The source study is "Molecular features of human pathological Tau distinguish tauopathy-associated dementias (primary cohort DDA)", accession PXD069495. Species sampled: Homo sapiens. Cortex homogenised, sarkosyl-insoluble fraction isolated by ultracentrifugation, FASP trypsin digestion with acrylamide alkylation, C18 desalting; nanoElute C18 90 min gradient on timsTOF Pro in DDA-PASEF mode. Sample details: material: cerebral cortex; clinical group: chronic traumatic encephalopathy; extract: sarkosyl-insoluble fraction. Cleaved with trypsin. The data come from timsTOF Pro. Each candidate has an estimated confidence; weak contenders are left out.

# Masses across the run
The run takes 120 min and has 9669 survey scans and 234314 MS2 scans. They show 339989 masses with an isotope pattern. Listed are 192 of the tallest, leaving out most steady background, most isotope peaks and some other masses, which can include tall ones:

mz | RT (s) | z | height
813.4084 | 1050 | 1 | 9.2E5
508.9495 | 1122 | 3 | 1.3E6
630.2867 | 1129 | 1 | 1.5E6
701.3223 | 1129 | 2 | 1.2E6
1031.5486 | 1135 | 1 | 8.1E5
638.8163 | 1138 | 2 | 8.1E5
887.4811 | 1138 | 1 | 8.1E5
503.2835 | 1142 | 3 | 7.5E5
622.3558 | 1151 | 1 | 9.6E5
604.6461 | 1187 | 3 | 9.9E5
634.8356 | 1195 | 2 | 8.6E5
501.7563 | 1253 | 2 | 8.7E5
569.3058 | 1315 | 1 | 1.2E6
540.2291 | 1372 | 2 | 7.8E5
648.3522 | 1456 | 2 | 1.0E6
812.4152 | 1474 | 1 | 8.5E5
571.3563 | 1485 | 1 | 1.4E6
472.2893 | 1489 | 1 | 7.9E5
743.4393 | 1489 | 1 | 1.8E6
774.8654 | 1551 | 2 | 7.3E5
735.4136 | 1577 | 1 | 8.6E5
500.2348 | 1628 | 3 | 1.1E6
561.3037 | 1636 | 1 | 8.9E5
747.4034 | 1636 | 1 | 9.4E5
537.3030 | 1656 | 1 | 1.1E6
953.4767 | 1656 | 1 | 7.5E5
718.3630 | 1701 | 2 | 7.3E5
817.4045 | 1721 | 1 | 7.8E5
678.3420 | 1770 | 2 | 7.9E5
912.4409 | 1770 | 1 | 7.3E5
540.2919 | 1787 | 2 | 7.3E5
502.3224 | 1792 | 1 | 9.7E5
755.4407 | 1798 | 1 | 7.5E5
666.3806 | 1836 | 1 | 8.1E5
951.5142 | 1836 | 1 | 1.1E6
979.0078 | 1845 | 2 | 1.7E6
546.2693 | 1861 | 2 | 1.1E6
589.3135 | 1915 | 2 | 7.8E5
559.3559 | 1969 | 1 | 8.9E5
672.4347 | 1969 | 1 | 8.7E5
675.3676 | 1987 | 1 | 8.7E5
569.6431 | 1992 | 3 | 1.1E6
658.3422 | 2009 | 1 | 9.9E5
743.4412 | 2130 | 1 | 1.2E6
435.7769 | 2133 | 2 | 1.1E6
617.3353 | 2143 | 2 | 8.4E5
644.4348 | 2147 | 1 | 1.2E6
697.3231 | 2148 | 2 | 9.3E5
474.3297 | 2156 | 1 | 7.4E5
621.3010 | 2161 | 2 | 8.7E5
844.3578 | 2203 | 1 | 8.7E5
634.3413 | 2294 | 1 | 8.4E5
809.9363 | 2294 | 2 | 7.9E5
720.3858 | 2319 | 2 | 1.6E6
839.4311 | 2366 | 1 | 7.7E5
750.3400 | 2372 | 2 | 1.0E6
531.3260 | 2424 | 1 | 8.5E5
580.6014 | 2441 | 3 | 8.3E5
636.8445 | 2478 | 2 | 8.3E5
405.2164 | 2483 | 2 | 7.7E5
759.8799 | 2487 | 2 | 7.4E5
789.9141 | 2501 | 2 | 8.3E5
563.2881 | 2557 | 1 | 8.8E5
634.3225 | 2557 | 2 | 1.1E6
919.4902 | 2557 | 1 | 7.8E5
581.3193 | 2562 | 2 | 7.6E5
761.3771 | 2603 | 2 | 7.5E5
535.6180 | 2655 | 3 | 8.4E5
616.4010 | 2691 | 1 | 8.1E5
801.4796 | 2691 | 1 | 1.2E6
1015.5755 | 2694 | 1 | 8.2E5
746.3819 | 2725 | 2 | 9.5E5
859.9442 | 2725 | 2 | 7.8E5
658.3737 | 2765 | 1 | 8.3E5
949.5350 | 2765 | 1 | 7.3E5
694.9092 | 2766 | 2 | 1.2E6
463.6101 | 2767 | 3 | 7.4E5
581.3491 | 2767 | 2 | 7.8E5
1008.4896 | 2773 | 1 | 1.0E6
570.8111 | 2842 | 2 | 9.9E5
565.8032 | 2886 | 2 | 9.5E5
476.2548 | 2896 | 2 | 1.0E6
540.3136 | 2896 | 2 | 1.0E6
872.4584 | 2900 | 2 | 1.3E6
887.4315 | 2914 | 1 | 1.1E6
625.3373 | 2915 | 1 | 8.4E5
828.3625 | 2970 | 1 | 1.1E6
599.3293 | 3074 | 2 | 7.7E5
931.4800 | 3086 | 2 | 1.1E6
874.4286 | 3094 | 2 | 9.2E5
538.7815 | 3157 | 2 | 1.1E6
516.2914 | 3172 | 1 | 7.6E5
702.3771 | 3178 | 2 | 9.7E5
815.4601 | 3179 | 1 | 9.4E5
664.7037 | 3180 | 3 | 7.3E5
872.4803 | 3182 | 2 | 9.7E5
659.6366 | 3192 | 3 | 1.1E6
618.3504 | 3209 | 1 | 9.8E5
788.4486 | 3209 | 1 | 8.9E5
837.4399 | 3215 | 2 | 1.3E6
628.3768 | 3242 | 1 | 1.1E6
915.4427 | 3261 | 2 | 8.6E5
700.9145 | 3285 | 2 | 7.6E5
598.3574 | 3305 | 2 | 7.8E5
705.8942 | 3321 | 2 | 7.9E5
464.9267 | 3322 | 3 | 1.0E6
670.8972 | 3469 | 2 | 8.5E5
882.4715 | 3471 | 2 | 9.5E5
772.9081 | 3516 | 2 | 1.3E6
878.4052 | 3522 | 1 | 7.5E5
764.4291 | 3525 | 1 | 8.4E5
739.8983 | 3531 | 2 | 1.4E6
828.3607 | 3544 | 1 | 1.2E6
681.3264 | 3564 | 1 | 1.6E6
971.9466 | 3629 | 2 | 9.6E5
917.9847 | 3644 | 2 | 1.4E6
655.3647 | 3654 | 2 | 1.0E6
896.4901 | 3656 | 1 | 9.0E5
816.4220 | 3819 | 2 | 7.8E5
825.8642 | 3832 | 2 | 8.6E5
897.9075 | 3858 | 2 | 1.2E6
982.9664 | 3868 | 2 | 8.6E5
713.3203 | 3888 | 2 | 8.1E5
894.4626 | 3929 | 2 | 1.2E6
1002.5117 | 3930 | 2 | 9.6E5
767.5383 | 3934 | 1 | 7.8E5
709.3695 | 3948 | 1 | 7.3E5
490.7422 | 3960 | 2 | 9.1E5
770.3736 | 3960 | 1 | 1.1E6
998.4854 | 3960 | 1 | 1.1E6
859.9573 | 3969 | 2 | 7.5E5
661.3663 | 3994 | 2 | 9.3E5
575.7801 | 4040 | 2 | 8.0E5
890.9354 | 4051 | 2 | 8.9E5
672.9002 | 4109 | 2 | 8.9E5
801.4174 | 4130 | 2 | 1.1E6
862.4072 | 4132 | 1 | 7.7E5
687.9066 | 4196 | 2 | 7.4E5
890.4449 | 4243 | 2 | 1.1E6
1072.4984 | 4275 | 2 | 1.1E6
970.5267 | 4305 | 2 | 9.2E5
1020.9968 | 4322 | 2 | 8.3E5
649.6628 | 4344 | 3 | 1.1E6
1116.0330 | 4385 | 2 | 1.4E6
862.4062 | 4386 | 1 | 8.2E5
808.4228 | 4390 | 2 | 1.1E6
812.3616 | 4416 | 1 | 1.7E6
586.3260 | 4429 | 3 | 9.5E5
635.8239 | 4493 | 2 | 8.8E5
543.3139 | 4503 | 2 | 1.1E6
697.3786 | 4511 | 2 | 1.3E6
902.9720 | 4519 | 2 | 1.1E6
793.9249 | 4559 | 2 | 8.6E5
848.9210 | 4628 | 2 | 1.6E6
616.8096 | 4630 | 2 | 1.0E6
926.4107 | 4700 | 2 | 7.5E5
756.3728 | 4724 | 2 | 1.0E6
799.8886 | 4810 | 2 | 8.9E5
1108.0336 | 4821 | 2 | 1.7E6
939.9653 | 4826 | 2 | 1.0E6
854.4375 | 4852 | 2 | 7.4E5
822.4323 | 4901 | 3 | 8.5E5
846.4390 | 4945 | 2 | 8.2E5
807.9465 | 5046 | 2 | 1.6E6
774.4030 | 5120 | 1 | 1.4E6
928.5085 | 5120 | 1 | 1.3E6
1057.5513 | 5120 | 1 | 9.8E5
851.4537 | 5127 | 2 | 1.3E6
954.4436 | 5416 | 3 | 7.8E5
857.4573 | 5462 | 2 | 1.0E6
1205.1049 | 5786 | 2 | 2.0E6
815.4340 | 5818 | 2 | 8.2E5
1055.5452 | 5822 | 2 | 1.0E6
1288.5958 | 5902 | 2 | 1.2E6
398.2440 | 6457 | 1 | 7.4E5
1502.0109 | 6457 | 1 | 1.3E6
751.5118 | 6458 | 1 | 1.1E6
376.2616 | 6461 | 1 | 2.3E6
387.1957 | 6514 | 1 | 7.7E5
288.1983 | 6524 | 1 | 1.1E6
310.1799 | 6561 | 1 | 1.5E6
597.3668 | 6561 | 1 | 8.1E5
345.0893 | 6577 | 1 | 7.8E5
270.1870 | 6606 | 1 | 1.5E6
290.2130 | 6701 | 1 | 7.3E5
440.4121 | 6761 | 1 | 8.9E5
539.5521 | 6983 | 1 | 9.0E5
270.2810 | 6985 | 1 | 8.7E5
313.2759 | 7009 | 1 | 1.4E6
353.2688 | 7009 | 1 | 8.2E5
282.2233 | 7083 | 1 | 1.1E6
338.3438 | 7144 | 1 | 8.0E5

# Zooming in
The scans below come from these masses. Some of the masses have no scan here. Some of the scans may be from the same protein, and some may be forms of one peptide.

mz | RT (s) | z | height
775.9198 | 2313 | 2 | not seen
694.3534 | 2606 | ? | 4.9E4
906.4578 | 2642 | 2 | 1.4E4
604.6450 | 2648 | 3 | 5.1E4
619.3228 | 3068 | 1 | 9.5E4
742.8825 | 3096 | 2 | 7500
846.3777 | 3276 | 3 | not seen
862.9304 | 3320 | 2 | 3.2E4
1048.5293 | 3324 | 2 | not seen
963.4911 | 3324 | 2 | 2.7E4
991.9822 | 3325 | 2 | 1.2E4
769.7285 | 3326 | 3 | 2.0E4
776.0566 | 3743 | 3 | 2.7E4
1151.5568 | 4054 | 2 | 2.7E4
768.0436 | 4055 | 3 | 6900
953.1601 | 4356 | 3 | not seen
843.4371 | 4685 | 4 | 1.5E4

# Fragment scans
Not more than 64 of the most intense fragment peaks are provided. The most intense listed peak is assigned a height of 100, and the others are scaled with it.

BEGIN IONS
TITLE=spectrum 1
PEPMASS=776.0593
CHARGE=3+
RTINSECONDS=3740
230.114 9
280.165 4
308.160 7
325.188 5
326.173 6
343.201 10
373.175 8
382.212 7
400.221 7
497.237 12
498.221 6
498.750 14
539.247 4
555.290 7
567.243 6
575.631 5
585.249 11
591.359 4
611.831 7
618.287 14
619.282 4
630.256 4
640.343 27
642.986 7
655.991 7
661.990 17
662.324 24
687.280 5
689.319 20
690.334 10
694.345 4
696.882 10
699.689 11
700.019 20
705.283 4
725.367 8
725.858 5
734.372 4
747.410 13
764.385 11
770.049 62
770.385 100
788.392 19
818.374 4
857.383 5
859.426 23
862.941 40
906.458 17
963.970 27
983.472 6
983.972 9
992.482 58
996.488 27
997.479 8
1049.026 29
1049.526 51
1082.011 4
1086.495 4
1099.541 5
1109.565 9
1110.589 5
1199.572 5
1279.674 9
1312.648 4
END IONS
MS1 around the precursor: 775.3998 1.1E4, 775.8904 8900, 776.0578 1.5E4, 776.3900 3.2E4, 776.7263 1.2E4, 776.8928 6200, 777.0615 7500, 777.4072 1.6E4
Candidates:
* QTIGN(deam)SC(pam)GTIGLIHAVANNQDK: firm, 99%
Protein: Ubiquitin carboxyl-terminal hydrolase isozyme L1 (UCHL1, P09936)
Fragment assignments:
  618.287 y5
  689.319 y6
  788.392 y7
  859.426 y8
  996.488 y9
  498.750 y9^2
  1109.565 y10
  555.290 y10^2
  611.831 y11^2
  1279.674 y12
  640.343 y12^2
  696.882 y13^2
  747.410 y14^2
  862.941 y16^2
  906.458 y17^2
  963.970 y18^2
  992.482 y19^2
  661.990 y19^3
  1049.026 y20^2
  699.689 y20^3
  1099.541 y21^2
  230.114 b2
  343.201 b3
  400.221 b4
  734.372 b14^2
  373.175 y3-NH3
  983.472 y19-H2O^2
  983.972 y19-NH3^2
  325.188 b3-H2O
  326.173 b3-NH3
  382.212 b4-H2O
  497.237 b5-H2O
  498.221 b5-NH3
  585.249 b6-NH3
  1086.495 b11-H2O
  1199.572 b12-H2O
  1312.648 b13-H2O
  725.367 b14-H2O^2
  725.858 b14-NH3^2
  1082.011 b21-NH3^2
  770.049 parent-H2O^3
  770.385 parent-NH3^3
  662.324 y19^3+i
  700.019 y20^3+i
  1049.526 y20^2+i

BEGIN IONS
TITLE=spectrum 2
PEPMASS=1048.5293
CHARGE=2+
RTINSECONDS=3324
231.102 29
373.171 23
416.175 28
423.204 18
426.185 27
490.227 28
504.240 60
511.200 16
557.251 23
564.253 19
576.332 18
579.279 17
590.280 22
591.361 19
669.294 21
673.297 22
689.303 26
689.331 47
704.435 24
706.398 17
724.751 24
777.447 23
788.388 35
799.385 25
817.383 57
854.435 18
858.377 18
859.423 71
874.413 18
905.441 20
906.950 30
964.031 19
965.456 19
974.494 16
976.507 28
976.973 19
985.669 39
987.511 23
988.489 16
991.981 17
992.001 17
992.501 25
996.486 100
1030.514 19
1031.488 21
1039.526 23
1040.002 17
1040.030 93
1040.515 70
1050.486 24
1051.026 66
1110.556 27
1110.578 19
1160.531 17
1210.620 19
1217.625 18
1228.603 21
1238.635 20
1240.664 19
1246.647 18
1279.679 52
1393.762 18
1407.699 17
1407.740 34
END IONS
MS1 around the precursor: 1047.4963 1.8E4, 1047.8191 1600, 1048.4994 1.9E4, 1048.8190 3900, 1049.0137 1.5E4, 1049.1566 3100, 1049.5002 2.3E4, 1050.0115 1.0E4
Relative to scan 1, this peptide measures about 230.11 Da lighter. Recurring here: that scan's y6, y7, y8, y9 and y12.
Candidates:
* IGNSC(pam)GTIGLIHAVANNQDK: good, 90%
Protein: Ubiquitin carboxyl-terminal hydrolase isozyme L1 (UCHL1, P09936)
Fragment assignments:
  504.240 y4
  689.331 y6
  788.388 y7
  859.423 y8
  996.486 y9
  1279.679 y12
  991.981 y19^2
  817.383 b8
  874.413 b9
  987.511 b10
  1407.740 b14
  373.171 y3-NH3
  854.435 y16-NH3^2
  799.385 b8-H2O
  1039.526 parent-H2O^2
  1040.030 parent-NH3^2

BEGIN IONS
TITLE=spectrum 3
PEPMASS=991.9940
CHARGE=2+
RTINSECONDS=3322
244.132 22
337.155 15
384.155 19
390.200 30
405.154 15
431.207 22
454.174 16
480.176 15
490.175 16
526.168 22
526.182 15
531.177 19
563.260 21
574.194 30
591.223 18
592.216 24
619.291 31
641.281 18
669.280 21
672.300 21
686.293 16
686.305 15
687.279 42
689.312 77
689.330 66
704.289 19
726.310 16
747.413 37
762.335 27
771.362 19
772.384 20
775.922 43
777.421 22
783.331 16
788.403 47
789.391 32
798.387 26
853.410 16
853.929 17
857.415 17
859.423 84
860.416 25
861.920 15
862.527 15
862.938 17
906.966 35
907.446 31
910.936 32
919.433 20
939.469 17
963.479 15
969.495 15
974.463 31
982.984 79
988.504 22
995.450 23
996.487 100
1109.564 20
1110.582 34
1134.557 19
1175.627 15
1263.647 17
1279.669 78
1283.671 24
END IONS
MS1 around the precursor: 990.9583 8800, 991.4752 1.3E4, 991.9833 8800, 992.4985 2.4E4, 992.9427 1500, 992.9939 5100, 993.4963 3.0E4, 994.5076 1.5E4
Against scan 2, this peptide measures about 113.07 Da lighter. Shared peaks include that scan's y6, y7, y8, y9 and y12.
Candidates:
* GNSC(pam)GTIGLIHAVANNQDK: firm, 99%
Protein: Ubiquitin carboxyl-terminal hydrolase isozyme L1 (UCHL1, P09936)
Fragment assignments:
  390.200 y3
  689.330 y6
  788.403 y7
  859.423 y8
  996.487 y9
  1109.564 y10
  1279.669 y12
  747.413 y14^2
  775.922 y15^2
  862.938 y16^2
  963.479 y18^2
  490.175 b5
  591.223 b6
  704.289 b7
  244.132 y2-H2O
  672.300 y6-NH3
  771.362 y7-NH3
  853.929 y16-H2O^2
  574.194 b6-NH3
  686.293 b7-H2O
  687.279 b7-NH3
  969.495 b10-H2O
  982.984 parent-H2O^2

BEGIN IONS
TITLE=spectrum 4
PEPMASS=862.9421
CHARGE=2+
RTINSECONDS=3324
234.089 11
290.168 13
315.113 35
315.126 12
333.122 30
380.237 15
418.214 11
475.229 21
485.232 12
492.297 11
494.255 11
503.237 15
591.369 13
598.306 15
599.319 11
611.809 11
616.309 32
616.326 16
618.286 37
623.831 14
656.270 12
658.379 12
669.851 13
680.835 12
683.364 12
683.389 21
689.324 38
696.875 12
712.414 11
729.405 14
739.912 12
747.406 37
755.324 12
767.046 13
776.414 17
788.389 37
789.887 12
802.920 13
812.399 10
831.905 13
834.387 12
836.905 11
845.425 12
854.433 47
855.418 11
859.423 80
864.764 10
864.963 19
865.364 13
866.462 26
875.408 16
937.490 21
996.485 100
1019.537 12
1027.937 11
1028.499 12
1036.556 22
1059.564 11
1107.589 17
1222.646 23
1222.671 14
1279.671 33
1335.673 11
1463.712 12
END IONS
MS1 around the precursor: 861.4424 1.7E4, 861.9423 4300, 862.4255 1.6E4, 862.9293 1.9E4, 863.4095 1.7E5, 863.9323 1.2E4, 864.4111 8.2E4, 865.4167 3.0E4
Relative to scan 3, the neutral mass is about 258.10 Da lighter. Shared peaks include that scan's y6, y7, y8, y9, y12 and y14^2. Moved by the same mass: that scan's b6 to 333.122 (b3 here).
Candidates:
* C(pam)GTIGLIHAVANNQDK: firm, 99%
Protein: Ubiquitin carboxyl-terminal hydrolase isozyme L1 (UCHL1, P09936)
Fragment assignments:
  618.286 y5
  689.324 y6
  788.389 y7
  859.423 y8
  996.485 y9
  1222.646 y11
  1279.671 y12
  696.875 y13^2
  747.406 y14^2
  333.122 b3
  616.309 b6
  729.405 b7
  866.462 b8
  937.490 b9
  1036.556 b10
  1107.589 b11
  1335.673 b13
  789.887 b15^2
  315.113 b3-H2O
  598.306 b6-H2O
  854.433 parent-NH3^2

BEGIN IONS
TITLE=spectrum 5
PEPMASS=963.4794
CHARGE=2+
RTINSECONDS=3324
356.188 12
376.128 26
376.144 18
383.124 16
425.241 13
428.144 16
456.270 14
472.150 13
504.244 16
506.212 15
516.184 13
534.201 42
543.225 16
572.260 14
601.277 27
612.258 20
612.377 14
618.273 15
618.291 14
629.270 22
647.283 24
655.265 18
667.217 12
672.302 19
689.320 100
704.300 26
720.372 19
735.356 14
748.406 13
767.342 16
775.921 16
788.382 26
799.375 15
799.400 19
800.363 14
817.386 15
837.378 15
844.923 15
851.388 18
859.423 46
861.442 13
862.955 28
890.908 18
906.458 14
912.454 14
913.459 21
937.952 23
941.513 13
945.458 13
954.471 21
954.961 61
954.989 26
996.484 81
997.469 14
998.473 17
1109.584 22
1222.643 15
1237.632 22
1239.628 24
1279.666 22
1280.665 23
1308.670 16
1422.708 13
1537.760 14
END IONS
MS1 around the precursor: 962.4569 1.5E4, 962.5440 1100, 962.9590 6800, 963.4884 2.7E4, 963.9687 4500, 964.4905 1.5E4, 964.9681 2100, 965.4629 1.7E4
Against scan 3, the neutral mass is about 57.03 Da lighter. The two peak together, so the shorter may have broken off the longer in the ion source. The peaks in common include that scan's y6, y8, y9, y10, y12, y15^2 and y16^2. Moved by the same mass: that scan's b6 to 534.201 (b5 here).
Candidates:
* NSC(pam)GTIGLIHAVANNQDK: firm, 99%
Protein: Ubiquitin carboxyl-terminal hydrolase isozyme L1 (UCHL1, P09936)
Fragment assignments:
  504.244 y4
  618.291 y5
  689.320 y6
  788.382 y7
  859.423 y8
  996.484 y9
  1109.584 y10
  1222.643 y11
  1279.666 y12
  775.921 y15^2
  862.955 y16^2
  906.458 y17^2
  376.128 b3
  534.201 b5
  647.283 b6
  704.300 b7
  817.386 b8
  1237.632 b12
  1308.670 b13
  1422.708 b14
  672.302 y6-NH3
  516.184 b5-H2O
  629.270 b6-H2O
  799.375 b8-H2O
  800.363 b8-NH3
  912.454 b9-H2O
  913.459 b9-NH3
  954.471 parent-H2O^2
  954.961 parent-NH3^2
  1280.665 y12+i

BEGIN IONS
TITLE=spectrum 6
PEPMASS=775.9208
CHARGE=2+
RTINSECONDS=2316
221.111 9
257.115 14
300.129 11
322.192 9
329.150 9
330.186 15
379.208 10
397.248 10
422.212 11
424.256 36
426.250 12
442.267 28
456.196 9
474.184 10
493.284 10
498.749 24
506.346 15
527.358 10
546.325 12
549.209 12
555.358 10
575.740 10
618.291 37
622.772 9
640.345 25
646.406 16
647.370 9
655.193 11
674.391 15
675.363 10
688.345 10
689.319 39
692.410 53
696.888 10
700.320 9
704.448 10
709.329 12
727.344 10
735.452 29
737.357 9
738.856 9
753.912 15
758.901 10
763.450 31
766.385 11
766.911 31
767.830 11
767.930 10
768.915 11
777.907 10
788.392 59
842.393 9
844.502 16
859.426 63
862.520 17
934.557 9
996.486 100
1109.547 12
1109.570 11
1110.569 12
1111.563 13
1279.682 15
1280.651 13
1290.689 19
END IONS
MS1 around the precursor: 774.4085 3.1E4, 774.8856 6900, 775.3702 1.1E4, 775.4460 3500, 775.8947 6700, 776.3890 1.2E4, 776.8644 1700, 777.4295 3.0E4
Compared with scan 4, this peptide measures about 174.04 Da lighter. The peaks in common include scan 4's y5, y6, y7, y8, y9, y12 and y13^2. Moved by the same mass: scan 4's b6 to 442.267 (b5 here), b7 to 555.358 (b6 here), b8 to 692.410 (b7 here), b9 to 763.450 (b8 here), b10 to 862.520 (b9 here).
Candidates:
* GTIGLIHAVANNQDK: firm, 99%
Protein: Ubiquitin carboxyl-terminal hydrolase isozyme L1 (UCHL1, P09936)
Fragment assignments:
  618.291 y5
  689.319 y6
  788.392 y7
  859.426 y8
  996.486 y9
  498.749 y9^2
  1109.570 y10
  1279.682 y12
  640.345 y12^2
  696.888 y13^2
  442.267 b5
  555.358 b6
  692.410 b7
  763.450 b8
  862.520 b9
  842.393 y8-NH3
  424.256 b5-H2O
  674.391 b7-H2O
  844.502 b9-H2O
  527.358 a6
  735.452 a8
  766.911 parent-H2O^2
  300.129 internal-ANN
  379.208 internal-HAVA
  1110.569 y10+i
  1111.563 y10+2i

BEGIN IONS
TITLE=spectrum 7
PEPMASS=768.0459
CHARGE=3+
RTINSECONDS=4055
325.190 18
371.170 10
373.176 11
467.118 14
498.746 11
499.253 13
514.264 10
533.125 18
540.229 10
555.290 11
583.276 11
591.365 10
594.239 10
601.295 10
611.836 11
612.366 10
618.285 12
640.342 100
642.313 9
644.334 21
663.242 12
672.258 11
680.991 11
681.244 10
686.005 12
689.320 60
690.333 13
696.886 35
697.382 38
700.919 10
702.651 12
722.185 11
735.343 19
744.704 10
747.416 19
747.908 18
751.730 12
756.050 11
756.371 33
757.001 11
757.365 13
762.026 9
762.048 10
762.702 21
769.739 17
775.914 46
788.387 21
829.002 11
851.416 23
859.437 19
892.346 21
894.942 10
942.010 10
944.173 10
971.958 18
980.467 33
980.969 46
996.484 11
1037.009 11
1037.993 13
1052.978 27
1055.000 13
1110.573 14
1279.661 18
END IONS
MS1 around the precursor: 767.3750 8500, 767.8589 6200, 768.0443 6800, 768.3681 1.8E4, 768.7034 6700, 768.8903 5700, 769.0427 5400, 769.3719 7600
Compared with scan 1, this peptide measures about 24.04 Da lighter. The peaks in common include scan 1's y9, y9^2, y10^2, y11^2, y12, y12^2, y13^2 and y14^2. Moved by the same mass, divided by the ion's charge: that scan's y19^2 to 980.467, y20^2 to 1037.009.
Candidates:
* QTIGNSC(triox)GTIGLIHAVANNQDK: good, 90%
Protein: Ubiquitin carboxyl-terminal hydrolase isozyme L1 (UCHL1, P09936)
Fragment assignments:
  618.285 y5
  689.320 y6
  788.387 y7
  859.437 y8
  996.484 y9
  498.746 y9^2
  555.290 y10^2
  611.836 y11^2
  1279.661 y12
  640.342 y12^2
  696.886 y13^2
  747.416 y14^2
  775.914 y15^2
  851.416 y16^2
  894.942 y17^2
  980.467 y19^2
  1037.009 y20^2
  514.264 b5
  601.295 b6
  373.176 y3-NH3
  971.958 y19-NH3^2
  325.190 b3-H2O
  583.276 b6-H2O
  892.346 b9-H2O
  762.048 parent-H2O^3
  697.382 y13^2+i
  980.969 y19^2+i

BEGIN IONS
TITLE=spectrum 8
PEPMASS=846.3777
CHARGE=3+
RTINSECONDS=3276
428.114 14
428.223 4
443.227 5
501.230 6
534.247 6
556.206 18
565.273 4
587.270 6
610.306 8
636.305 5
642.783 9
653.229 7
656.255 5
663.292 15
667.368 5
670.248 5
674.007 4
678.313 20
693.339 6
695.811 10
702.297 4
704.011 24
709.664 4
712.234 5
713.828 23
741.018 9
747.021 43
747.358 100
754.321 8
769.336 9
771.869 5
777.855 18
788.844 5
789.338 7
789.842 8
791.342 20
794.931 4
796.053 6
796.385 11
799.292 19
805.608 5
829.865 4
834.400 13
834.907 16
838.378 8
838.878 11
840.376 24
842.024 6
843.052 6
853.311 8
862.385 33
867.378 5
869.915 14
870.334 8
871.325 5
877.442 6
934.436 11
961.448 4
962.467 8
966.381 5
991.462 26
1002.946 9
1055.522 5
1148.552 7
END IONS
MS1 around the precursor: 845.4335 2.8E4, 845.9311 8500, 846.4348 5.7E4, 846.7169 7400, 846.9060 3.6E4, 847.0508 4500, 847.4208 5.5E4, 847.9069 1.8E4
Candidates:
* C(triox)FEKNEAIQAAHDAVAQEGQC(pam)R: good, 85%
Protein: Ubiquitin carboxyl-terminal hydrolase isozyme L1 (UCHL1, P09936)
Fragment assignments:
  534.247 y4
  663.292 y5
  791.342 y6
  862.385 y7
  961.448 y8
  642.783 y11^2
  678.313 y12^2
  713.828 y13^2
  777.855 y14^2
  834.400 y15^2
  869.915 y16^2
  934.436 y17^2
  991.462 y18^2
  1055.522 y19^2
  704.011 y19^3
  747.021 y20^3
  428.114 b3
  556.206 b4
  670.248 b5
  799.292 b6
  870.334 b7
  695.811 b12^2
  788.844 b14^2
  838.378 b15^2
  769.336 y14-NH3^2
  653.229 b5-NH3
  853.311 b7-NH3
  966.381 b8-NH3
  829.865 b15-NH3^2
  840.376 parent-H2O^3
  443.227 internal-KNEA
  501.230 internal-EKNE
  747.358 y20^3+i
  834.907 y15^2+i
  838.878 b15^2+i

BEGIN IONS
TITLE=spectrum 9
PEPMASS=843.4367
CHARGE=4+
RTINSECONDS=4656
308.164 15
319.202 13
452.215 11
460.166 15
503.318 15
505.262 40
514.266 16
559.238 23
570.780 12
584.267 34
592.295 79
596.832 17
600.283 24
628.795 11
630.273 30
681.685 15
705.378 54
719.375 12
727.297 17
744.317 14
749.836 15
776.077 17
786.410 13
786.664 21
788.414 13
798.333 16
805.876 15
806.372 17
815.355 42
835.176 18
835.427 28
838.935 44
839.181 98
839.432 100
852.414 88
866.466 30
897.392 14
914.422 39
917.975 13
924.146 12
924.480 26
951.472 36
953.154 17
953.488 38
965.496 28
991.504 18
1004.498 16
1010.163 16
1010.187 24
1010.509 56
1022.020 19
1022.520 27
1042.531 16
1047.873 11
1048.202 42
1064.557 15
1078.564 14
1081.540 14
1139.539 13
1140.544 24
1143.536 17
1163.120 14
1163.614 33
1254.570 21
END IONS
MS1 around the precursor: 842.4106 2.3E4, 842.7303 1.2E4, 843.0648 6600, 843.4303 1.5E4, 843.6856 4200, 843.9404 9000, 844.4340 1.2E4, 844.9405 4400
Candidates:
* QTIGNSC(pam)GTIGLIHAVANNQDKLGFEDGSVLK: good, 90%
Protein: Ubiquitin carboxyl-terminal hydrolase isozyme L1 (UCHL1, P09936)
Fragment assignments:
  503.318 y5
  951.472 y9
  1064.557 y10
  596.832 y11^2
  1163.120 y22^2
  924.146 y26^3
  953.154 y27^3
  1010.187 y29^3
  1047.873 y30^3
  1081.540 y31^3
  514.266 b5
  584.267 b6-NH3
  838.935 parent-H2O^4
  839.181 parent-NH3^4
  839.432 parent-NH3^4+i
  924.480 y26^3+i
  953.488 y27^3+i
  1163.614 y22^2+i
Probably mixed in: AEGSDVANAVLDGADC(pam)IM(ox)LSGETAK (3+), giving b5 460.166, y5 505.262, b6 559.238, y6 592.295, b7 630.273, y7 705.378, b8 744.317, b9 815.355, y8 852.414, b10 914.422, y9 965.496, y10 1139.539, y11 1254.570

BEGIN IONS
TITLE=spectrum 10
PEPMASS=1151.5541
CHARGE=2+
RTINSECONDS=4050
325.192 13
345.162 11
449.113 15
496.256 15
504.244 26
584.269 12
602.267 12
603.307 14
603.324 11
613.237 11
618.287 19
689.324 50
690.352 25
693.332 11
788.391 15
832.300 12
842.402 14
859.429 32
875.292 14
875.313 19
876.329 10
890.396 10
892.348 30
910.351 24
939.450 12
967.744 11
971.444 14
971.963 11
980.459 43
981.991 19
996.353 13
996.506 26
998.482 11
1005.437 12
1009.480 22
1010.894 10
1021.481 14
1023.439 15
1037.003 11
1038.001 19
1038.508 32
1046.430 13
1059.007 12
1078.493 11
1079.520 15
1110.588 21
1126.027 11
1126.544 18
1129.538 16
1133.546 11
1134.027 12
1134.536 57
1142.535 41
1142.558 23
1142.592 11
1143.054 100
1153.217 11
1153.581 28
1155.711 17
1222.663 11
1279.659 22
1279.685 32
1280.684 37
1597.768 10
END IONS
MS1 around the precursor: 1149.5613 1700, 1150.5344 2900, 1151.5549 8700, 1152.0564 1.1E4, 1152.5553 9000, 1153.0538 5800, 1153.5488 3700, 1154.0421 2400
The same neutral mass as scan 7, at another charge and at about the same time. Shared peaks include scan 7's y5, y6, y7, y8, y12, y19^2 and y20^2.
Candidates:
* QTIGNSC(triox)GTIGLIHAVANNQDK: good, 85%
Protein: Ubiquitin carboxyl-terminal hydrolase isozyme L1 (UCHL1, P09936)
Fragment assignments:
  504.244 y4
  618.287 y5
  689.324 y6
  788.391 y7
  859.429 y8
  1222.663 y11
  1279.685 y12
  980.459 y19^2
  1037.003 y20^2
  910.351 b9
  1023.439 b10
  1078.493 b21^2
  842.402 y8-NH3
  603.324 y11-NH3^2
  971.444 y19-H2O^2
  971.963 y19-NH3^2
  325.192 b3-H2O
  496.256 b5-H2O
  584.269 b6-NH3
  892.348 b9-H2O
  1005.437 b10-H2O
  1142.558 parent-H2O^2
  1143.054 parent-NH3^2
  1280.684 y12+i

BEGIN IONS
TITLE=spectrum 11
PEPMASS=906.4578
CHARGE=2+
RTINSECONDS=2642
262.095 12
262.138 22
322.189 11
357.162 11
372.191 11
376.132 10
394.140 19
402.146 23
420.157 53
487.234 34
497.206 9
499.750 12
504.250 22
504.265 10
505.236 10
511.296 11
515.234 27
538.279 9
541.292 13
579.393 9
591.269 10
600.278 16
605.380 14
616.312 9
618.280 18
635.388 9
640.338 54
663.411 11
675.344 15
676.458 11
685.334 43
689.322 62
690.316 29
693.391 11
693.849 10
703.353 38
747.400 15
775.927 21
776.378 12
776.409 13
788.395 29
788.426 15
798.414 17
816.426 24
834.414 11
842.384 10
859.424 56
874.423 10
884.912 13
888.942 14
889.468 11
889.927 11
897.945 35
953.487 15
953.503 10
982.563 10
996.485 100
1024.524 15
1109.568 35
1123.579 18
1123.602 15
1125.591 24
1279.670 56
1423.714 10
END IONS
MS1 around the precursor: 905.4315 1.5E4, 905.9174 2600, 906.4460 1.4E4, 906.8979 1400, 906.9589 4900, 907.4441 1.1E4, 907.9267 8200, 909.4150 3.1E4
Relative to scan 4, the neutral mass is about 87.03 Da heavier. Shared peaks include that scan's y5, y6, y7, y8, y9, y12 and y14^2. Shifted by that mass: that scan's b3 to 420.157 (b4 here), b6 to 703.353 (b7 here), b7 to 816.426 (b8 here), b8 to 953.487 (b9 here), b9 to 1024.524 (b10 here).
Candidates:
* SC(pam)GTIGLIHAVANNQDK: firm, 99%
Protein: Ubiquitin carboxyl-terminal hydrolase isozyme L1 (UCHL1, P09936)
Fragment assignments:
  262.138 y2
  504.250 y4
  618.280 y5
  689.322 y6
  788.395 y7
  859.424 y8
  996.485 y9
  1109.568 y10
  1279.670 y12
  640.338 y12^2
  747.400 y14^2
  775.927 y15^2
  420.157 b4
  703.353 b7
  816.426 b8
  953.487 b9
  1024.524 b10
  1123.602 b11
  372.191 y3-H2O
  600.278 y5-H2O
  842.384 y8-NH3
  402.146 b4-H2O
  515.234 b5-H2O
  685.334 b7-H2O
  798.414 b8-H2O
  897.945 parent-NH3^2
  322.189 internal-IHA

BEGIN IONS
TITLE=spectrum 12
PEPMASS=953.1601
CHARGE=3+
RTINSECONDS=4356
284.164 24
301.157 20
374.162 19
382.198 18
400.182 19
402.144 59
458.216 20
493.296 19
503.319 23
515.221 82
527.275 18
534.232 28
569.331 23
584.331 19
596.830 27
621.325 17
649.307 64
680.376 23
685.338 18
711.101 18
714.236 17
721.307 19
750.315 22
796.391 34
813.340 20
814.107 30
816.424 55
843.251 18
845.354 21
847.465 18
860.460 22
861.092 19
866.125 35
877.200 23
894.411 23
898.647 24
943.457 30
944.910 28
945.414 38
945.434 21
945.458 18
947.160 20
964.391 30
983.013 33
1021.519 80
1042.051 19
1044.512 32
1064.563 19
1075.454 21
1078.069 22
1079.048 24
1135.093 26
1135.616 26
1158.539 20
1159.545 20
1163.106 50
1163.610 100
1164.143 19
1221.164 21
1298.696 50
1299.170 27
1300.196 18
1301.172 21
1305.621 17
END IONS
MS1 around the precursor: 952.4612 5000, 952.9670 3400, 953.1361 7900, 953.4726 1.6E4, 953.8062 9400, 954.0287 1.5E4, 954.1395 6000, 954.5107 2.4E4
Against scan 9, this peptide measures about 513.26 Da lighter. The peaks in common include that scan's y5, y10, y11^2 and y22^2.
Candidates:
* SC(pam)GTIGLIHAVANNQDKLGFEDGSVLK: good, 90%
Protein: Ubiquitin carboxyl-terminal hydrolase isozyme L1 (UCHL1, P09936)
Fragment assignments:
  503.319 y5
  1064.563 y10
  596.830 y11^2
  1021.519 y19^2
  1078.069 y20^2
  1163.106 y22^2
  1298.696 y25^2
  866.125 y25^3
  816.424 b8
  402.144 b4-H2O
  515.221 b5-H2O
  685.338 b7-H2O
  947.160 parent-H2O^3
  1163.610 y22^2+i

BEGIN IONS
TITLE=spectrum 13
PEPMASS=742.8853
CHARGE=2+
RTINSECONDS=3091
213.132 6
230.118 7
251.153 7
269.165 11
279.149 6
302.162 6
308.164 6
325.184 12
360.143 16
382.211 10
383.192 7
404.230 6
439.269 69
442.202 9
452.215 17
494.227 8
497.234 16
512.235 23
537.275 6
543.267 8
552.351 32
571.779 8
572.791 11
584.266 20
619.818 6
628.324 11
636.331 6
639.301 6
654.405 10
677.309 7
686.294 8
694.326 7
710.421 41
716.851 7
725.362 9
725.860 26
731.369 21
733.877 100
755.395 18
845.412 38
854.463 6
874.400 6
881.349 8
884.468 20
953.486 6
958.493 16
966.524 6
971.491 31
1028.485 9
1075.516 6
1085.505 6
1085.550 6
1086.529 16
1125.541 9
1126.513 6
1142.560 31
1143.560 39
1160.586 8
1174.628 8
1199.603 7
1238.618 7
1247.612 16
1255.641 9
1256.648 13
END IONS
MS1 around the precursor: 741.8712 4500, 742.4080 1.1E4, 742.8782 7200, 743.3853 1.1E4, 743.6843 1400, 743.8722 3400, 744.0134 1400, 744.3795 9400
Relative to scan 1, this peptide measures about 841.40 Da lighter. Shifted by that mass, divided by the ion's charge: scan 1's y18^2 to 543.267 (y10^2 here), y19^2 to 571.779 (y11^2 here), y20^2 to 628.324 (y12^2 here).
Candidates:
* QTIGNSC(pam)GTIGLIH: firm, 99%
Protein: Ubiquitin carboxyl-terminal hydrolase isozyme L1 (UCHL1, P09936)
Fragment assignments:
  269.165 y2
  439.269 y4
  552.351 y5
  710.421 y7
  884.468 y8
  971.491 y9
  1085.550 y10
  543.267 y10^2
  1142.560 y11
  571.779 y11^2
  1255.641 y12
  628.324 y12^2
  953.486 y9-H2O
  1125.541 y11-NH3
  1238.618 y12-NH3
  619.818 y12-NH3^2
  325.184 b3-H2O
  382.211 b4-H2O
  383.192 b4-NH3
  497.234 b5-NH3
  584.266 b6-NH3
  1028.485 b10-H2O
  1085.505 b11-H2O
  733.877 parent-H2O^2
  1143.560 y11+i
  1256.648 y12+i

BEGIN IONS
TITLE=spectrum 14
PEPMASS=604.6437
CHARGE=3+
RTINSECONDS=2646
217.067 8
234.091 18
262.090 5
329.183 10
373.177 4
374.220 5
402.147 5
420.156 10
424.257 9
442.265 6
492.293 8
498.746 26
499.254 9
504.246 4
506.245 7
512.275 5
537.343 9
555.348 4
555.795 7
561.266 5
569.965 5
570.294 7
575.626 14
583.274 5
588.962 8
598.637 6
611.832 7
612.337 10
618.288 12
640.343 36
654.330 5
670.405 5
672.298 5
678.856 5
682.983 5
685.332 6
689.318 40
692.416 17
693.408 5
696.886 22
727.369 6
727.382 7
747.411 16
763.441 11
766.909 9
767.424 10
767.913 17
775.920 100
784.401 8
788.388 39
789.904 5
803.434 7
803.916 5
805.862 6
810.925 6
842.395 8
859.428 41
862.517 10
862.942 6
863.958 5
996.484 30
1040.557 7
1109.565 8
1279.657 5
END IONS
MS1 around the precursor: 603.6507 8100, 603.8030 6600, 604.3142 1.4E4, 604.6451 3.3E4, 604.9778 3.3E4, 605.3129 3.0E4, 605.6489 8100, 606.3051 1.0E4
Same neutral mass as scan 11, in a different charge state and at about the same time. The peaks in common include that scan's y7, y8, y9, y10, y12, y12^2, y14^2 and y15^2.
Candidates:
* SC(pam)GTIGLIHAVANNQDK: firm, 99%
Protein: Ubiquitin carboxyl-terminal hydrolase isozyme L1 (UCHL1, P09936)
Fragment assignments:
  504.246 y4
  618.288 y5
  689.318 y6
  788.388 y7
  859.428 y8
  996.484 y9
  498.746 y9^2
  1109.565 y10
  611.832 y11^2
  1279.657 y12
  640.343 y12^2
  696.886 y13^2
  747.411 y14^2
  775.920 y15^2
  862.942 y16^2
  262.090 b2
  420.156 b4
  373.177 y3-NH3
  672.298 y6-NH3
  842.395 y8-NH3
  766.909 y15-H2O^2
  402.147 b4-H2O
  685.332 b7-H2O
  234.091 a2
  598.637 parent-H2O^3
  329.183 internal-GTIG
  612.337 y11^2+i

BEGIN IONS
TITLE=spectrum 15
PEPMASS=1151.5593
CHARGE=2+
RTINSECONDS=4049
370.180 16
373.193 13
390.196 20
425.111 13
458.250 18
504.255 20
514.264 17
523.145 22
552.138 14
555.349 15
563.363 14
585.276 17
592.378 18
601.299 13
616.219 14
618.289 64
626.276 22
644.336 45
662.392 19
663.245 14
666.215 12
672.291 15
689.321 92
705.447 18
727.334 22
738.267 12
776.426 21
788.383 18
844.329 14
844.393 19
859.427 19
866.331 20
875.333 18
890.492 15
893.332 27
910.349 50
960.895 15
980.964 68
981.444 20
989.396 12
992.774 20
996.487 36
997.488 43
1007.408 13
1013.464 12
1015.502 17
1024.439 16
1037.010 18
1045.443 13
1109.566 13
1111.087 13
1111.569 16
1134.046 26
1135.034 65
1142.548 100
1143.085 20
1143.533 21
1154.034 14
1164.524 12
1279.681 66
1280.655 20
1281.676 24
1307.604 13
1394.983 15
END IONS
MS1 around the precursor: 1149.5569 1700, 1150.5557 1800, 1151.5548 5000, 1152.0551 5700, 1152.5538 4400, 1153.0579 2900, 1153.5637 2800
The same precursor as scan 10 and at about the same time. Shared peaks include scan 10's b9, y5, y6, y7, y8, y12 and y20^2.
Candidates:
* QTIGNSC(triox)GTIGLIHAVANNQDK: good, 85%
Protein: Ubiquitin carboxyl-terminal hydrolase isozyme L1 (UCHL1, P09936)
Fragment assignments:
  390.196 y3
  618.289 y5
  689.321 y6
  788.383 y7
  859.427 y8
  996.487 y9
  1109.566 y10
  1279.681 y12
  1037.010 y20^2
  514.264 b5
  601.299 b6
  910.349 b9
  672.291 y6-NH3
  893.332 b9-NH3
  1142.548 parent-H2O^2
  997.488 y9+i

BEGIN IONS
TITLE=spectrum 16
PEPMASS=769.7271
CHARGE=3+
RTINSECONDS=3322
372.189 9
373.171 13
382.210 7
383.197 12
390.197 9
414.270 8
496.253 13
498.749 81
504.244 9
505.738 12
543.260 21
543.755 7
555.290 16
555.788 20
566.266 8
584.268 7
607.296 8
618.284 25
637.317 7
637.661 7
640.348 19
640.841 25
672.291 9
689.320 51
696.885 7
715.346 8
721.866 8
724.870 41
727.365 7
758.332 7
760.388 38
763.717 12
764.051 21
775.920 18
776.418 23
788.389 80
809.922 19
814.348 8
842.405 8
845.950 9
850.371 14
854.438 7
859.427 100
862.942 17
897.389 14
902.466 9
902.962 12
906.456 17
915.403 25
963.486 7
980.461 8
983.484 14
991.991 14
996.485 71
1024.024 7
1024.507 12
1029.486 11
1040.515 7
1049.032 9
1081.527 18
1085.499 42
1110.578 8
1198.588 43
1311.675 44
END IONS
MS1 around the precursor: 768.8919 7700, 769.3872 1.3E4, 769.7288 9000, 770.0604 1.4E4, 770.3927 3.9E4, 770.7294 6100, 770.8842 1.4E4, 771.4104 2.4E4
Relative to scan 7, this peptide measures about 5.04 Da heavier. The peaks in common include scan 7's y7, y8, y9, y9^2, y10^2, y12^2, y13^2 and y15^2.
Candidates:
* QT(-h2o)IGNSC(pam)GTIGLIHAVANNQDK: good, 85%
Protein: Ubiquitin carboxyl-terminal hydrolase isozyme L1 (UCHL1, P09936)
Fragment assignments:
  390.197 y3
  504.244 y4
  618.284 y5
  689.320 y6
  788.389 y7
  859.427 y8
  996.485 y9
  498.749 y9^2
  555.290 y10^2
  640.348 y12^2
  696.885 y13^2
  775.920 y15^2
  862.942 y16^2
  906.456 y17^2
  963.486 y18^2
  991.991 y19^2
  382.210 b4
  496.253 b5
  814.348 b8
  915.403 b9
  1085.499 b11
  1198.588 b12
  1311.675 b13
  724.870 b14^2
  760.388 b15^2
  809.922 b16^2
  902.466 b18^2
  372.189 y3-H2O
  373.171 y3-NH3
  672.291 y6-NH3
  842.405 y8-NH3
  854.438 y16-NH3^2
  983.484 y19-NH3^2
  1081.527 y21-NH3^2
  897.389 b9-H2O
  763.717 parent-H2O^3
  764.051 parent-NH3^3
  555.788 y10^2+i
  776.418 y15^2+i
  902.962 b18^2+i

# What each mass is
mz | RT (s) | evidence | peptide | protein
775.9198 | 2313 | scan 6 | GTIGLIHAVANNQDK | UCHL1
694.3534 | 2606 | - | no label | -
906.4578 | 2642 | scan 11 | SC(pam)GTIGLIHAVANNQDK | UCHL1
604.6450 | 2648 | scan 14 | SC(pam)GTIGLIHAVANNQDK | UCHL1
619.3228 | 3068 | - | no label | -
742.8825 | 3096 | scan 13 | QTIGNSC(pam)GTIGLIH | UCHL1
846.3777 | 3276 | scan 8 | C(triox)FEKNEAIQAAHDAVAQEGQC(pam)R | UCHL1
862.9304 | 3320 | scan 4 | C(pam)GTIGLIHAVANNQDK | UCHL1
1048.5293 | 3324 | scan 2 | IGNSC(pam)GTIGLIHAVANNQDK | UCHL1
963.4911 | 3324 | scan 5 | NSC(pam)GTIGLIHAVANNQDK | UCHL1
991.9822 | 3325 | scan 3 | GNSC(pam)GTIGLIHAVANNQDK | UCHL1
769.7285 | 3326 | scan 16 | QT(-h2o)IGNSC(pam)GTIGLIHAVANNQDK | UCHL1
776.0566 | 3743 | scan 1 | QTIGN(deam)SC(pam)GTIGLIHAVANNQDK | UCHL1
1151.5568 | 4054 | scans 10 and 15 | QTIGNSC(triox)GTIGLIHAVANNQDK | UCHL1
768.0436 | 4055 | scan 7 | QTIGNSC(triox)GTIGLIHAVANNQDK | UCHL1
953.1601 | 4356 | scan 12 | SC(pam)GTIGLIHAVANNQDKLGFEDGSVLK | UCHL1
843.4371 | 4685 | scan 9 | QTIGNSC(pam)GTIGLIHAVANNQDKLGFEDGSVLK | UCHL1

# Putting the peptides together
- Scans 1, 2, 3, 4, 5, 6, 7, 8, 9, 10, 11, 12, 13, 14, 15 and 16: 11 peptides of Ubiquitin carboxyl-terminal hydrolase isozyme L1 (UCHL1, P09936). These scans cover residues 84-115 and 132-153 of its 223 residues.